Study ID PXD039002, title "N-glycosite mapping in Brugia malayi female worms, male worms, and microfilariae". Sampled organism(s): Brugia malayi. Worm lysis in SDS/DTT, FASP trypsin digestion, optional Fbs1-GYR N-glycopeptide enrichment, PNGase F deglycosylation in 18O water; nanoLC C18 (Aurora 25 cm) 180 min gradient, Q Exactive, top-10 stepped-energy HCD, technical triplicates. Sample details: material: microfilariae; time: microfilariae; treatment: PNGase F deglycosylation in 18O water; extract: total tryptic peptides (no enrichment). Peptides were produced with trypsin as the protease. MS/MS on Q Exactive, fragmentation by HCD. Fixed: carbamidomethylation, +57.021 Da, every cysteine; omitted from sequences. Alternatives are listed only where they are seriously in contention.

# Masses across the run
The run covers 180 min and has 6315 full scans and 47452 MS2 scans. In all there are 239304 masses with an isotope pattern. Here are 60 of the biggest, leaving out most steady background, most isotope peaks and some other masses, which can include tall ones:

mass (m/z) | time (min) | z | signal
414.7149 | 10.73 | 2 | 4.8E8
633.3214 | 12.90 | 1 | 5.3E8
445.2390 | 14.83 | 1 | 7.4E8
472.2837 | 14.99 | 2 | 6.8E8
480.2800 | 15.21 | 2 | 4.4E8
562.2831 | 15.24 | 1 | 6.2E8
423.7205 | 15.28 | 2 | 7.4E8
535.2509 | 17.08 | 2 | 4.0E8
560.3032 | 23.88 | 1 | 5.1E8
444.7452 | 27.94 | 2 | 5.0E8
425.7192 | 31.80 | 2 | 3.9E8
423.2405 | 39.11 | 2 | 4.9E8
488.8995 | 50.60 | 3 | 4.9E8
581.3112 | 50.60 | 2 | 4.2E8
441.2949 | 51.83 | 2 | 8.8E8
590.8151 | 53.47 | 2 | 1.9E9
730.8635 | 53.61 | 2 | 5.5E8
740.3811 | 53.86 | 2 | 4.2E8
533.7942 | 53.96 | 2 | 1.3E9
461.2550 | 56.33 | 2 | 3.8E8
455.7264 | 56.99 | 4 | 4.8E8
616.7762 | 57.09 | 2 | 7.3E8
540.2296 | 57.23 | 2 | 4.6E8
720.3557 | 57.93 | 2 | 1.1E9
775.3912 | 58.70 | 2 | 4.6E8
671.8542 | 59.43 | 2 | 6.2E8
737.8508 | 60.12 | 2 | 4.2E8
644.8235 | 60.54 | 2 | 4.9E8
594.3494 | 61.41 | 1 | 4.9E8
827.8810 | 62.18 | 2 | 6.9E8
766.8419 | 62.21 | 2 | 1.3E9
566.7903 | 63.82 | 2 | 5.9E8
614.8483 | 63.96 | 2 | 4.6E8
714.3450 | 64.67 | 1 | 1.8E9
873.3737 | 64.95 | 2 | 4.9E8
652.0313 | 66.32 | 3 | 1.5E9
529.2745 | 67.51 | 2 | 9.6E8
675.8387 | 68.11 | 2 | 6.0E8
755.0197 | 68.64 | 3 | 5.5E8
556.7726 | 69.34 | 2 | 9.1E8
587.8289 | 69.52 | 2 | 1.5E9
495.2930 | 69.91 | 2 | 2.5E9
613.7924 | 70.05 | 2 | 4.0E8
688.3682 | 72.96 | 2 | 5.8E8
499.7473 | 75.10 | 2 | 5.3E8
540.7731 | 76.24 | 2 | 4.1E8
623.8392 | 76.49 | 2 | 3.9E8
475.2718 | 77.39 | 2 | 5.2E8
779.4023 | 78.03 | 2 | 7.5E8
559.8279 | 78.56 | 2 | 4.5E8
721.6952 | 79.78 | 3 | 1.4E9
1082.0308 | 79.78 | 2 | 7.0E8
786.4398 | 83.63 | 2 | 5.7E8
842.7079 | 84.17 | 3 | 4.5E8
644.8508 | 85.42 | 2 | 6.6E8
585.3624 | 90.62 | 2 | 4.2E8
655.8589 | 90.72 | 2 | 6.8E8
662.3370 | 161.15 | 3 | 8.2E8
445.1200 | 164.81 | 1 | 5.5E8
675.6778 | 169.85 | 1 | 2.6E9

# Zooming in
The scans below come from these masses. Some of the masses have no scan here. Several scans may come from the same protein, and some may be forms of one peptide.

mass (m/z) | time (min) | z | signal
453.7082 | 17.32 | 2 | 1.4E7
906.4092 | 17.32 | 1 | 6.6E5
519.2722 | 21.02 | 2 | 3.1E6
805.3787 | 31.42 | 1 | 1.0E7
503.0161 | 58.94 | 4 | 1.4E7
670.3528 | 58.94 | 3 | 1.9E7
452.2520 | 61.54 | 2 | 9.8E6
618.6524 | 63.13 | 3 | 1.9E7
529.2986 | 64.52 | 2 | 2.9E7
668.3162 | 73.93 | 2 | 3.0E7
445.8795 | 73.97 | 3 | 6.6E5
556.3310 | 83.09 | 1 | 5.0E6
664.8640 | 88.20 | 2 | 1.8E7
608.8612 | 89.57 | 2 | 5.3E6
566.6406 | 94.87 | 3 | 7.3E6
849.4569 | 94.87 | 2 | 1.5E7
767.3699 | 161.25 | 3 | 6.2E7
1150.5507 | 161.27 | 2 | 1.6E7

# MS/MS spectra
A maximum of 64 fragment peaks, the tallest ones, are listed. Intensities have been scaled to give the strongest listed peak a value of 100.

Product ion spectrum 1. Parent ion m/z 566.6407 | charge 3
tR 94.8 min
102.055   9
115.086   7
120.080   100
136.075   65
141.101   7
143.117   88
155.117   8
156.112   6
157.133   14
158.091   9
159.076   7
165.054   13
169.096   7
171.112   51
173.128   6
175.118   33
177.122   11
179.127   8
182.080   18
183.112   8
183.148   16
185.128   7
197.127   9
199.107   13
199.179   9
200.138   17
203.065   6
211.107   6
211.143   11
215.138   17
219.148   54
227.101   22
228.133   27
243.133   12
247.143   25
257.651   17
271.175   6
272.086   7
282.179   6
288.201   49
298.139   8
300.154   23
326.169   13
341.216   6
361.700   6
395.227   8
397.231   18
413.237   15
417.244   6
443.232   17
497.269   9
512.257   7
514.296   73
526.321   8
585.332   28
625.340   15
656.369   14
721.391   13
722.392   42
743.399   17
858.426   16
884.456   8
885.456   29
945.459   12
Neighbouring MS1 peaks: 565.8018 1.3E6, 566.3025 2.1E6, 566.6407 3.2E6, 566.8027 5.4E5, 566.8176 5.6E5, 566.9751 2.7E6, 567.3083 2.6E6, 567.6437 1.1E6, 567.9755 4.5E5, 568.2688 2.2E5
What it could be:
#1 GLELINLSDSAAPEIR - confident
Assignments: 175.118: y1 | 288.201: y2 | 417.244: y3 | 514.296: y4 | 257.651: y4++ | 585.332: y5 | 656.369: y6 | 743.399: y7 | 858.426: y8 | 945.459: y9 | 171.112: b2 | 300.154: b3 | 413.237: b4 | 526.321: b5 | 158.091: y1-NH3 | 271.175: y2-NH3 | 497.269: y4-NH3 | 395.227: b4-H2O | 143.117: a2 | 298.139: internal APE | 341.216: internal LIN | 102.055: immonium E

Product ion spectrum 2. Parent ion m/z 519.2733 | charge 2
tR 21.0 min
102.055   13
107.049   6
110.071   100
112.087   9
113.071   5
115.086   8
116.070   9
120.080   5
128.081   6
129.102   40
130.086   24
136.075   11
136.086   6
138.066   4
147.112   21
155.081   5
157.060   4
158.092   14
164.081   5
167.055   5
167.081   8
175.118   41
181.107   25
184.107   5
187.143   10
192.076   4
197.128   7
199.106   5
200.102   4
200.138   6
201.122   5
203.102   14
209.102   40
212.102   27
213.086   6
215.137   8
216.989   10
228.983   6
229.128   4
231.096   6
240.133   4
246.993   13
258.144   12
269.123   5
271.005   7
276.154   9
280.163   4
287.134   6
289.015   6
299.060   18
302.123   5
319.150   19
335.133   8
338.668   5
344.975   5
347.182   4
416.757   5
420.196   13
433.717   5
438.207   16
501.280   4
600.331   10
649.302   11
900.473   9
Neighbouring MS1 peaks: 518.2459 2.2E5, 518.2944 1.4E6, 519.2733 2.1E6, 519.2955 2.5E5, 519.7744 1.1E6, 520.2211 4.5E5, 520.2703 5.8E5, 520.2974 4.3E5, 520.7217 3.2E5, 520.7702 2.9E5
What it could be:
#1 HAQTPNIEK - confident
Assignments: 147.112: y1 | 276.154: y2 | 600.331: y5 | 900.473: y8 | 209.102: b2 | 438.207: b4 | 649.302: b6 | 129.102: y1-H2O | 130.086: y1-NH3 | 258.144: y2-H2O | 319.150: b3-H2O | 420.196: b4-H2O | 181.107: a2 | 184.107: internal PN-CO | 199.106: internal TP | 200.102: internal AQ | 212.102: internal PN | 102.055: immonium E | 110.071: immonium H

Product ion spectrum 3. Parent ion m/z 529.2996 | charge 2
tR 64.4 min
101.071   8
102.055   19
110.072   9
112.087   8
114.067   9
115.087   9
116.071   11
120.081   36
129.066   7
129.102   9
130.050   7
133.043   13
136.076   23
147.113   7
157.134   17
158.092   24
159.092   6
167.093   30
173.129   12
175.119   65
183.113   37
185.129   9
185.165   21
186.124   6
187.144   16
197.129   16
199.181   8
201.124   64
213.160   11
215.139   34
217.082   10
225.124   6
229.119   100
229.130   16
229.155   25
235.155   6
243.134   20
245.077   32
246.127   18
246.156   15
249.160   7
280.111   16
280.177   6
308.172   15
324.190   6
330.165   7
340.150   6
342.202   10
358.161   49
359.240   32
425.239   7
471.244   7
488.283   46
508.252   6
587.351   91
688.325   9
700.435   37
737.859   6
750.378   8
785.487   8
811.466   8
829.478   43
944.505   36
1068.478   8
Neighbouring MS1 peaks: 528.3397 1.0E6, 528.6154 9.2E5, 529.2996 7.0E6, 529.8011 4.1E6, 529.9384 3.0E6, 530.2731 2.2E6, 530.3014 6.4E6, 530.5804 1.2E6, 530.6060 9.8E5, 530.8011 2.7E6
What it could be:
#1 LDEIVELAR - confident
Assignments: 175.119: y1 | 246.156: y2 | 359.240: y3 | 488.283: y4 | 587.351: y5 | 700.435: y6 | 829.478: y7 | 944.505: y8 | 229.119: b2 | 358.161: b3 | 471.244: b4 | 158.092: y1-NH3 | 229.130: y2-NH3 | 811.466: y7-H2O | 340.150: b3-H2O | 201.124: a2 | 330.165: a3 | 157.134: internal LA-CO | 185.129: internal LA | 185.165: internal IV-CO | 213.160: internal IV | 215.139: internal EI-CO | 217.082: internal DE-CO | 225.124: internal EI-H2O | 243.134: internal EI | 245.077: internal DE | 324.190: internal EIV-H2O | 342.202: internal EIV | 102.055: immonium E | 112.087: immonium R-NH3

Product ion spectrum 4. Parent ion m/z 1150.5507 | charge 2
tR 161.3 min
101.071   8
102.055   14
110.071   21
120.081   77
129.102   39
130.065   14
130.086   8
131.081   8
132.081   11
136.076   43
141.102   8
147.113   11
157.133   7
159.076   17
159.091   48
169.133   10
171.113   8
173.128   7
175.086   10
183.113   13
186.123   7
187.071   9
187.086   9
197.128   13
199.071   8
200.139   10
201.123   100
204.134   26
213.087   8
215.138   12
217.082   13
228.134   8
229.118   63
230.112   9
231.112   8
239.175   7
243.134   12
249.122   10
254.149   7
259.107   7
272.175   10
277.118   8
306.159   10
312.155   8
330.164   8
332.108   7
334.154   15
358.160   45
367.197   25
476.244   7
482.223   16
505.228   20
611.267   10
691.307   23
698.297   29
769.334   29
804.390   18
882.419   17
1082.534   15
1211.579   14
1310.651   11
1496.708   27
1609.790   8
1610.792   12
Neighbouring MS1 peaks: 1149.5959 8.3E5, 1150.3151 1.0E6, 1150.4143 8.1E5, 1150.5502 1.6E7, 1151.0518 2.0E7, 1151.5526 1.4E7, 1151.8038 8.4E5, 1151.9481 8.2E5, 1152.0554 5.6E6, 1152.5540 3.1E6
What it could be:
#1 DLEFWLGEVESLLASEDYGK - confident
Assignments: 147.113: y1 | 204.134: y2 | 367.197: y3 | 482.223: y4 | 611.267: y5 | 698.297: y6 | 769.334: y7 | 882.419: y8 | 1082.534: y10 | 1211.579: y11 | 1310.651: y12 | 1496.708: y14 | 1609.790: y15 | 229.118: b2 | 358.160: b3 | 505.228: b4 | 691.307: b5 | 804.390: b6 | 129.102: y1-H2O | 130.086: y1-NH3 | 186.123: y2-H2O | 201.123: a2 | 330.164: a3 | 131.081: internal AS-CO | 159.076: internal AS | 171.113: internal LG | 187.071: internal GE | 199.071: internal ES-H2O | 215.138: internal LE-CO | 217.082: internal ES | 243.134: internal LE | 249.122: internal EF-CO | 259.107: internal EF-H2O | 277.118: internal EF | 306.159: internal FW-CO | 332.108: internal SED | 334.154: internal FW | 102.055: immonium E | 120.081: immonium F | 136.076: immonium Y | 159.091: immonium W | 1610.792: y15 isotope

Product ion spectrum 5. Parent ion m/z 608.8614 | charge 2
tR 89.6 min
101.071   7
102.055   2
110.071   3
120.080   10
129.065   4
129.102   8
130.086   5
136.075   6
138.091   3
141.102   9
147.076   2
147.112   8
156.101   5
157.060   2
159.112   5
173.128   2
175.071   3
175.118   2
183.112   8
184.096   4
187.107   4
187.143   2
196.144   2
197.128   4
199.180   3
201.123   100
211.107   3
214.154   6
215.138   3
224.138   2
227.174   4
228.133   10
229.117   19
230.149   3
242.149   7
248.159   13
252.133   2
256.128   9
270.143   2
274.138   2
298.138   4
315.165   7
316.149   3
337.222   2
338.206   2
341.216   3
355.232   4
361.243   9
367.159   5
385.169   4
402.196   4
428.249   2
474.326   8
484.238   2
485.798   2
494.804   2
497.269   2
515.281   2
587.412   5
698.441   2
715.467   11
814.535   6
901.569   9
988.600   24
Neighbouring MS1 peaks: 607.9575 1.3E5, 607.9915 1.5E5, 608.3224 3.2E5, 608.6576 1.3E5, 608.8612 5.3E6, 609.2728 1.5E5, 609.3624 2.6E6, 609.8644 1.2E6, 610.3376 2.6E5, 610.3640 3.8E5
What it could be:
#1 DLSSVQILLTK - confident
Assignments: 147.112: y1 | 248.159: y2 | 361.243: y3 | 474.326: y4 | 587.412: y5 | 715.467: y6 | 814.535: y7 | 901.569: y8 | 988.600: y9 | 494.804: y9++ | 229.117: b2 | 316.149: b3 | 129.102: y1-H2O | 130.086: y1-NH3 | 230.149: y2-H2O | 698.441: y6-NH3 | 485.798: y9-H2O++ | 211.107: b2-H2O | 298.138: b3-H2O | 385.169: b4-H2O | 484.238: b5-H2O | 201.123: a2 | 147.076: internal SS-CO | 157.060: internal SS-H2O | 159.112: internal SV-CO | 175.071: internal SS | 187.107: internal SV | 187.143: internal LT-CO | 197.128: internal LT-H2O | 199.180: internal IL-CO | 214.154: internal QI-CO | 215.138: internal LT | 227.174: internal IL | 228.133: internal VQ | 242.149: internal QI | 256.128: internal SSV-H2O | 274.138: internal SSV | 315.165: internal SVQ | 341.216: internal VQI | 355.232: internal QIL | 402.196: internal SSVQ | 428.249: internal SVQI | 101.071: immonium Q

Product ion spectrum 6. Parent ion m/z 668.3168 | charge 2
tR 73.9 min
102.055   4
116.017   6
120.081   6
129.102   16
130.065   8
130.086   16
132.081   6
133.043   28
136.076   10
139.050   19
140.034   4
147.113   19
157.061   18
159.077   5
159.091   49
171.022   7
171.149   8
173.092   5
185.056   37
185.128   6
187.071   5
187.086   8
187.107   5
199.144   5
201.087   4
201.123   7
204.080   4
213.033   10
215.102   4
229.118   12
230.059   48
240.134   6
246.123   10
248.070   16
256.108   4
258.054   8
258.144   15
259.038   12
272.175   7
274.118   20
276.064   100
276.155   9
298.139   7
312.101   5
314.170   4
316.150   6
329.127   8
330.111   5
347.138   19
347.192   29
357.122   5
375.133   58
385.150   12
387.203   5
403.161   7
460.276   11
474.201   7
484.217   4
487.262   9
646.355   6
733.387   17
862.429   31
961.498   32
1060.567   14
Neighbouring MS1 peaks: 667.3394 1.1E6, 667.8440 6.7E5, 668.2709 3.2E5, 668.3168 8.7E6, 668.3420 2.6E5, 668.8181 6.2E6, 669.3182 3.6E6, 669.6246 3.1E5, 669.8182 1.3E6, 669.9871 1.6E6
What it could be:
#1 CDVVESWIAEK - confident
Assignments: 147.113: y1 | 276.155: y2 | 347.192: y3 | 460.276: y4 | 646.355: y5 | 733.387: y6 | 862.429: y7 | 961.498: y8 | 1060.567: y9 | 276.064: b2 | 375.133: b3 | 474.201: b4 | 129.102: y1-H2O | 130.086: y1-NH3 | 258.144: y2-H2O | 258.054: b2-H2O | 357.122: b3-H2O | 133.043: a1 | 248.070: a2 | 347.138: a3 | 171.149: internal VV-CO | 173.092: internal AE-CO | 185.128: internal IA | 187.107: internal DV-CO | 199.144: internal VV | 201.087: internal AE | 201.123: internal VE-CO | 215.102: internal DV | 229.118: internal VE | 246.123: internal SW-CO | 256.108: internal SW-H2O | 274.118: internal SW | 298.139: internal VES-H2O | 314.170: internal DVV | 316.150: internal VES | 385.150: internal ESW-H2O | 387.203: internal SWI | 403.161: internal ESW | 102.055: immonium E | 159.091: immonium W

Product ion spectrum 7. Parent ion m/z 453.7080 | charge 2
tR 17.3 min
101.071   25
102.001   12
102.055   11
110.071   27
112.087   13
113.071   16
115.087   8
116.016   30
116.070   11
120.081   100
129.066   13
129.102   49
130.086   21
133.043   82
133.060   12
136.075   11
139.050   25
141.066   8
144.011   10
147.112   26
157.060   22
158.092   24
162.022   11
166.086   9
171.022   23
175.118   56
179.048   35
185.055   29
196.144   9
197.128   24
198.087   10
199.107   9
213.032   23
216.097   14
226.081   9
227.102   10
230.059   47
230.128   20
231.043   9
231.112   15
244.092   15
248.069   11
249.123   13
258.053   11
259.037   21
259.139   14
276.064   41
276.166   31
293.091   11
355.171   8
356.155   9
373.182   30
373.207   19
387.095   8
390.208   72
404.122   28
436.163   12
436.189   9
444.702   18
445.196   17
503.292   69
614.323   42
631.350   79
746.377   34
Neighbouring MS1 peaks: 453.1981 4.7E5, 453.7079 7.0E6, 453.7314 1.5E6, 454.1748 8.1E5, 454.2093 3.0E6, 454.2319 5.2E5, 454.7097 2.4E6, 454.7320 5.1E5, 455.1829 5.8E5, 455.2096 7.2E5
What it could be:
#1 CDQLNTR - confident
Assignments: 175.118: y1 | 276.166: y2 | 390.208: y3 | 503.292: y4 | 631.350: y5 | 746.377: y6 | 276.064: b2 | 404.122: b3 | 158.092: y1-NH3 | 259.139: y2-NH3 | 373.182: y3-NH3 | 614.323: y5-NH3 | 258.053: b2-H2O | 387.095: b3-NH3 | 133.043: a1 | 248.069: a2 | 444.702: precursor-H2O++ | 445.196: precursor-NH3++ | 198.087: internal NT-H2O | 216.097: internal NT | 244.092: internal DQ | 101.071: immonium Q | 112.087: immonium R-NH3

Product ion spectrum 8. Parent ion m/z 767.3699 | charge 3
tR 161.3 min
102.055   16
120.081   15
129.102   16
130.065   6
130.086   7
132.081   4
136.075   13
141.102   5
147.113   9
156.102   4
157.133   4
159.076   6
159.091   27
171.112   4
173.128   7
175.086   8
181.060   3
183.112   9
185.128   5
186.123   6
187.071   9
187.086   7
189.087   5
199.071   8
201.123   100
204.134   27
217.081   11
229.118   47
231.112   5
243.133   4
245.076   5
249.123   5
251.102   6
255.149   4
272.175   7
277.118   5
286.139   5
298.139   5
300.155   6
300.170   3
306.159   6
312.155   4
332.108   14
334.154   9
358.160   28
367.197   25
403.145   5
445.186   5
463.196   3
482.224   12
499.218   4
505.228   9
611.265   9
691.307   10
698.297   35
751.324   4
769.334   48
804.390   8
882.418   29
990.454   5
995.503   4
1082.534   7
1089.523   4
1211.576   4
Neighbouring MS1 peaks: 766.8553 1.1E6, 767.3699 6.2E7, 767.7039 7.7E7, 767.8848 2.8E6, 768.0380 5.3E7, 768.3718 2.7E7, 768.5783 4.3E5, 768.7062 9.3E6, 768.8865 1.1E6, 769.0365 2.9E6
Same neutral mass as scan 4, in a different charge state and at about the same time. The peaks in common include scan 4's y3, y4, y5, y6, y7, y8, y10 and y11.
What it could be:
#1 DLEFWLGEVESLLASEDYGK - confident
Assignments: 147.113: y1 | 204.134: y2 | 367.197: y3 | 482.224: y4 | 611.265: y5 | 698.297: y6 | 769.334: y7 | 882.418: y8 | 995.503: y9 | 1082.534: y10 | 1211.576: y11 | 229.118: b2 | 358.160: b3 | 505.228: b4 | 691.307: b5 | 804.390: b6 | 990.454: b8 | 1089.523: b9 | 129.102: y1-H2O | 130.086: y1-NH3 | 186.123: y2-H2O | 751.324: y7-H2O | 201.123: a2 | 157.133: internal LA-CO | 159.076: internal AS | 171.112: internal LG | 185.128: internal LA | 187.071: internal GE | 189.087: internal ES-CO | 199.071: internal ES-H2O | 217.081: internal ES | 243.133: internal LE | 245.076: internal ED | 249.123: internal EF-CO | 272.175: internal WL-CO | 277.118: internal EF | 286.139: internal GEV | 300.155: internal LGE | 300.170: internal WL | 306.159: internal FW-CO | 332.108: internal SED | 334.154: internal FW | 403.145: internal ASED | 445.186: internal EFW-H2O | 463.196: internal EFW | 102.055: immonium E | 120.081: immonium F | 136.075: immonium Y | 159.091: immonium W

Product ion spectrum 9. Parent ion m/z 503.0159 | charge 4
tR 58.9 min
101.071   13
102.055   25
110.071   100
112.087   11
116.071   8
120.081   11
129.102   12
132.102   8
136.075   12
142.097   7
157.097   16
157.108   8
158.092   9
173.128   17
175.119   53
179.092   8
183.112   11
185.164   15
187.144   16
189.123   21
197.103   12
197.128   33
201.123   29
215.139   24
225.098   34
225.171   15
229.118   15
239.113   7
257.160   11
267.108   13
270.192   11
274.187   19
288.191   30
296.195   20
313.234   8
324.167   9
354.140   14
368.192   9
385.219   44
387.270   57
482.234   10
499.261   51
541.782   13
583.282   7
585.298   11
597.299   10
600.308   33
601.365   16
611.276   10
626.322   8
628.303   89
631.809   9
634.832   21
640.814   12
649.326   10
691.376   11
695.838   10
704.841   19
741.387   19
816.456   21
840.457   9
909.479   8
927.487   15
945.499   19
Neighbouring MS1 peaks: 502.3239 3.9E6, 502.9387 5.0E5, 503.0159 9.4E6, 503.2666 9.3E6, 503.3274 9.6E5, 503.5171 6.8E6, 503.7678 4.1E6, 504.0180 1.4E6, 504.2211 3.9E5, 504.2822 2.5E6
What it could be:
#1 RLDNELVSHESQVDLVR - confident
Assignments: 175.119: y1 | 274.187: y2 | 387.270: y3 | 601.365: y5 | 816.456: y7 | 945.499: y8 | 541.782: y9++ | 585.298: y10++ | 634.832: y11++ | 691.376: y12++ | 270.192: b2 | 385.219: b3 | 499.261: b4 | 628.303: b5 | 741.387: b6 | 840.457: b7 | 927.487: b8 | 597.299: b10++ | 640.814: b11++ | 704.841: b12++ | 157.108: y1-H2O | 158.092: y1-NH3 | 257.160: y2-NH3 | 626.322: y11-NH3++ | 368.192: b3-NH3 | 482.234: b4-NH3 | 611.276: b5-NH3 | 909.479: b8-H2O | 631.809: b11-H2O++ | 695.838: b12-H2O++ | 600.308: a5 | 197.103: internal SH-CO | 201.123: internal LD-CO | 225.098: internal SH | 229.118: internal LD | 239.113: internal HE-CO | 267.108: internal HE | 324.167: internal VSH | 354.140: internal SHE | 101.071: immonium Q | 102.055: immonium E | 110.071: immonium H | 112.087: immonium R-NH3

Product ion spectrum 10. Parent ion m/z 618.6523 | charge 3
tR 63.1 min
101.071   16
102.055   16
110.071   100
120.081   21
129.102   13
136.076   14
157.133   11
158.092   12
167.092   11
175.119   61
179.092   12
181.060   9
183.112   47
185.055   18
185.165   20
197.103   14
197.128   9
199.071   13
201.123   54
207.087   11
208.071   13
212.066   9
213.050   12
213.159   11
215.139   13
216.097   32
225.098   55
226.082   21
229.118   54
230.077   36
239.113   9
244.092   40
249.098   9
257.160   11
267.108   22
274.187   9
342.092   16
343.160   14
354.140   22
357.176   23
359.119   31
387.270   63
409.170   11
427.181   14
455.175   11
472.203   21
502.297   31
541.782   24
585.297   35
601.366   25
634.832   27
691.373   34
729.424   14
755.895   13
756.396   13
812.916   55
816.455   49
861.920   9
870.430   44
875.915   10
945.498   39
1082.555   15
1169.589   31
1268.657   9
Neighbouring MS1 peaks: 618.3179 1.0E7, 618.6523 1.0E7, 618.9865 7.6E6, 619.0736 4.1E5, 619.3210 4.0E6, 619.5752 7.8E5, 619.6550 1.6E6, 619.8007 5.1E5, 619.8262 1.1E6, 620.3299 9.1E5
What it could be:
#1 LDNELVSHESQVDLVR isolated at M+1 - confident
Assignments: 175.119: y1 | 274.187: y2 | 387.270: y3 | 502.297: y4 | 601.366: y5 | 729.424: y6 | 816.455: y7 | 945.498: y8 | 1082.555: y9 | 541.782: y9++ | 1169.589: y10 | 1268.657: y11 | 634.832: y11++ | 691.373: y12++ | 755.895: y13++ | 812.916: y14++ | 870.430: y15++ | 229.118: b2 | 343.160: b3 | 472.203: b4 | 158.092: y1-NH3 | 257.160: y2-NH3 | 861.920: y15-NH3++ | 455.175: b4-NH3 | 201.123: a2 | 185.165: internal LV-CO | 197.103: internal SH-CO | 207.087: internal SH-H2O | 213.159: internal LV | 216.097: internal SQ | 225.098: internal SH | 226.082: internal NE-H2O | 230.077: internal DN | 239.113: internal HE-CO | 244.092: internal NE | 249.098: internal HE-H2O | 267.108: internal HE | 354.140: internal SHE | 357.176: internal NEL | 359.119: internal DNE | 101.071: immonium Q | 102.055: immonium E | 110.071: immonium H | 756.396: y13++ isotope

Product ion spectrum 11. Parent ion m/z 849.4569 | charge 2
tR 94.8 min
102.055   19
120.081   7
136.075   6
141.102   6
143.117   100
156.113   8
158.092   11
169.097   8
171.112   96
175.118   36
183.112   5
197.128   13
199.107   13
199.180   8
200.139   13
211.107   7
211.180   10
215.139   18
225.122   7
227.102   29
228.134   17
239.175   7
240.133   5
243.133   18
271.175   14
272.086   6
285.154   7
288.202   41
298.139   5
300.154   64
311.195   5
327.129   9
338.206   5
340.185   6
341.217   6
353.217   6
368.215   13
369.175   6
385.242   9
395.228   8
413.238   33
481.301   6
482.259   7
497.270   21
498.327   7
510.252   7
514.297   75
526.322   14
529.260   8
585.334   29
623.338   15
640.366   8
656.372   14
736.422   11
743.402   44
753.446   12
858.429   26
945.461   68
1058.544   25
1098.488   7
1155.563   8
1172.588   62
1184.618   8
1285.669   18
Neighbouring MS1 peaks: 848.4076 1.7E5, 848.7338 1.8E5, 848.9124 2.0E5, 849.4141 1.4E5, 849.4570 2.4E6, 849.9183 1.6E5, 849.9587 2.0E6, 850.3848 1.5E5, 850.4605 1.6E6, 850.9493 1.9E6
Same neutral mass as scan 1, at another charge and at about the same time. The peaks in common include that scan's y1, y2, y4, y5, y6, y7, y8 and y9.
What it could be:
#1 GLELINLSDSAAPEIR - confident
Assignments: 175.118: y1 | 288.202: y2 | 514.297: y4 | 585.334: y5 | 656.372: y6 | 743.402: y7 | 858.429: y8 | 945.461: y9 | 1058.544: y10 | 1172.588: y11 | 1285.669: y12 | 171.112: b2 | 300.154: b3 | 413.238: b4 | 526.322: b5 | 640.366: b6 | 753.446: b7 | 1184.618: b12 | 158.092: y1-NH3 | 271.175: y2-NH3 | 497.270: y4-NH3 | 1155.563: y11-NH3 | 395.228: b4-H2O | 623.338: b6-NH3 | 736.422: b7-NH3 | 143.117: a2 | 385.242: a4 | 498.327: a5 | 141.102: internal AP-CO | 169.097: internal AP | 199.107: internal PE-CO | 200.139: internal IN-CO | 215.139: internal LE-CO | 225.122: internal LE-H2O | 227.102: internal PE | 228.134: internal IN | 240.133: internal AAP | 243.133: internal LE | 298.139: internal APE | 340.185: internal PEI | 341.217: internal LIN | 369.175: internal AAPE | 102.055: immonium E

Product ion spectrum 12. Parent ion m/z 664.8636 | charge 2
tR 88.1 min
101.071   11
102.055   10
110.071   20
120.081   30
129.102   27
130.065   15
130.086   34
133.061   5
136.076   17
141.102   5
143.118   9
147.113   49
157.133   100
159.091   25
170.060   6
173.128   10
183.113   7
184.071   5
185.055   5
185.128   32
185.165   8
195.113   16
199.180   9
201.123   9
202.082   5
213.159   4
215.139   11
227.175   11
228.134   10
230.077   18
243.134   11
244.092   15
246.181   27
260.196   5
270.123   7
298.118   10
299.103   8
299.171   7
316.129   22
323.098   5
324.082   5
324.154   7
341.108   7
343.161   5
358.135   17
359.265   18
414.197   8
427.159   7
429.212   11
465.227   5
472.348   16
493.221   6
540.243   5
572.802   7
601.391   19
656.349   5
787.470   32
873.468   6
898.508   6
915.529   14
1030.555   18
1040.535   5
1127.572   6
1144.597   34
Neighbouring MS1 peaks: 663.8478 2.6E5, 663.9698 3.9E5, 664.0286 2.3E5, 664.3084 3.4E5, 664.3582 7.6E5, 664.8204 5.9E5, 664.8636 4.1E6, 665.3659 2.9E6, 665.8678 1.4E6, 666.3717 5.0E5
What it could be:
#1 ALNDQWELLVK - confident
Assignments: 147.113: y1 | 246.181: y2 | 359.265: y3 | 472.348: y4 | 601.391: y5 | 787.470: y6 | 915.529: y7 | 1030.555: y8 | 1144.597: y9 | 572.802: y9++ | 185.128: b2 | 299.171: b3 | 414.197: b4 | 129.102: y1-H2O | 130.086: y1-NH3 | 898.508: y7-NH3 | 1127.572: y9-NH3 | 157.133: a2 | 656.349: precursor-NH3++ | 185.165: internal LV-CO | 199.180: internal LL-CO | 202.082: internal ND-CO | 213.159: internal LV | 215.139: internal EL-CO | 227.175: internal LL | 228.134: internal LN | 230.077: internal ND | 243.134: internal EL | 244.092: internal DQ | 298.118: internal WE-H2O | 316.129: internal WE | 343.161: internal LND | 358.135: internal NDQ | 429.212: internal WEL | 101.071: immonium Q | 102.055: immonium E | 159.091: immonium W

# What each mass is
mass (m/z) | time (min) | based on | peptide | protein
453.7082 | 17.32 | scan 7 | CDQLNTR | Bma-spc-1
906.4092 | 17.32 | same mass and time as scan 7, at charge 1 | CDQLNTR | Bma-spc-1
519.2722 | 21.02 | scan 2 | HAQTPNIEK | Bma-spc-1
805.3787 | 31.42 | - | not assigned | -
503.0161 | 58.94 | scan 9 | RLDNELVSHESQVDLVR | Bma-spc-1
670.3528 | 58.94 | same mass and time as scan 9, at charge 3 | RLDNELVSHESQVDLVR | Bma-spc-1
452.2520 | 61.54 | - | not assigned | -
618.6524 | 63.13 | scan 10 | LDNELVSHESQVDLVR isolated at M+1 | Bma-spc-1
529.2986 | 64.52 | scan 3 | LDEIVELAR | Bma-spc-1
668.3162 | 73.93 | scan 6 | CDVVESWIAEK | Bma-spc-1
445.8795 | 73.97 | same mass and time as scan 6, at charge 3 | CDVVESWIAEK | Bma-spc-1
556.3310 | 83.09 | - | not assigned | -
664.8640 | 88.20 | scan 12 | ALNDQWELLVK | Bma-spc-1
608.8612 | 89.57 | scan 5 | DLSSVQILLTK | Bma-spc-1
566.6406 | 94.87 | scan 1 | GLELINLSDSAAPEIR | Bma-spc-1
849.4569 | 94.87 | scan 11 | GLELINLSDSAAPEIR | Bma-spc-1
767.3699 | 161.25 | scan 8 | DLEFWLGEVESLLASEDYGK | Bma-spc-1
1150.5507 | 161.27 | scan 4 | DLEFWLGEVESLLASEDYGK | Bma-spc-1

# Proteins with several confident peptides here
- Scans 1, 2, 3, 4, 5, 6, 7, 8, 9, 10, 11 and 12: 10 peptides of BMA-SPC-1 (Bma-spc-1, A0A0H5S2L4). These scans cover residues 1592-1602, 1626-1645, 1765-1781, 1784-1799, 1908-1923, 1942-1952, 1964-1974 and 2005-2013 of its 2424 residues.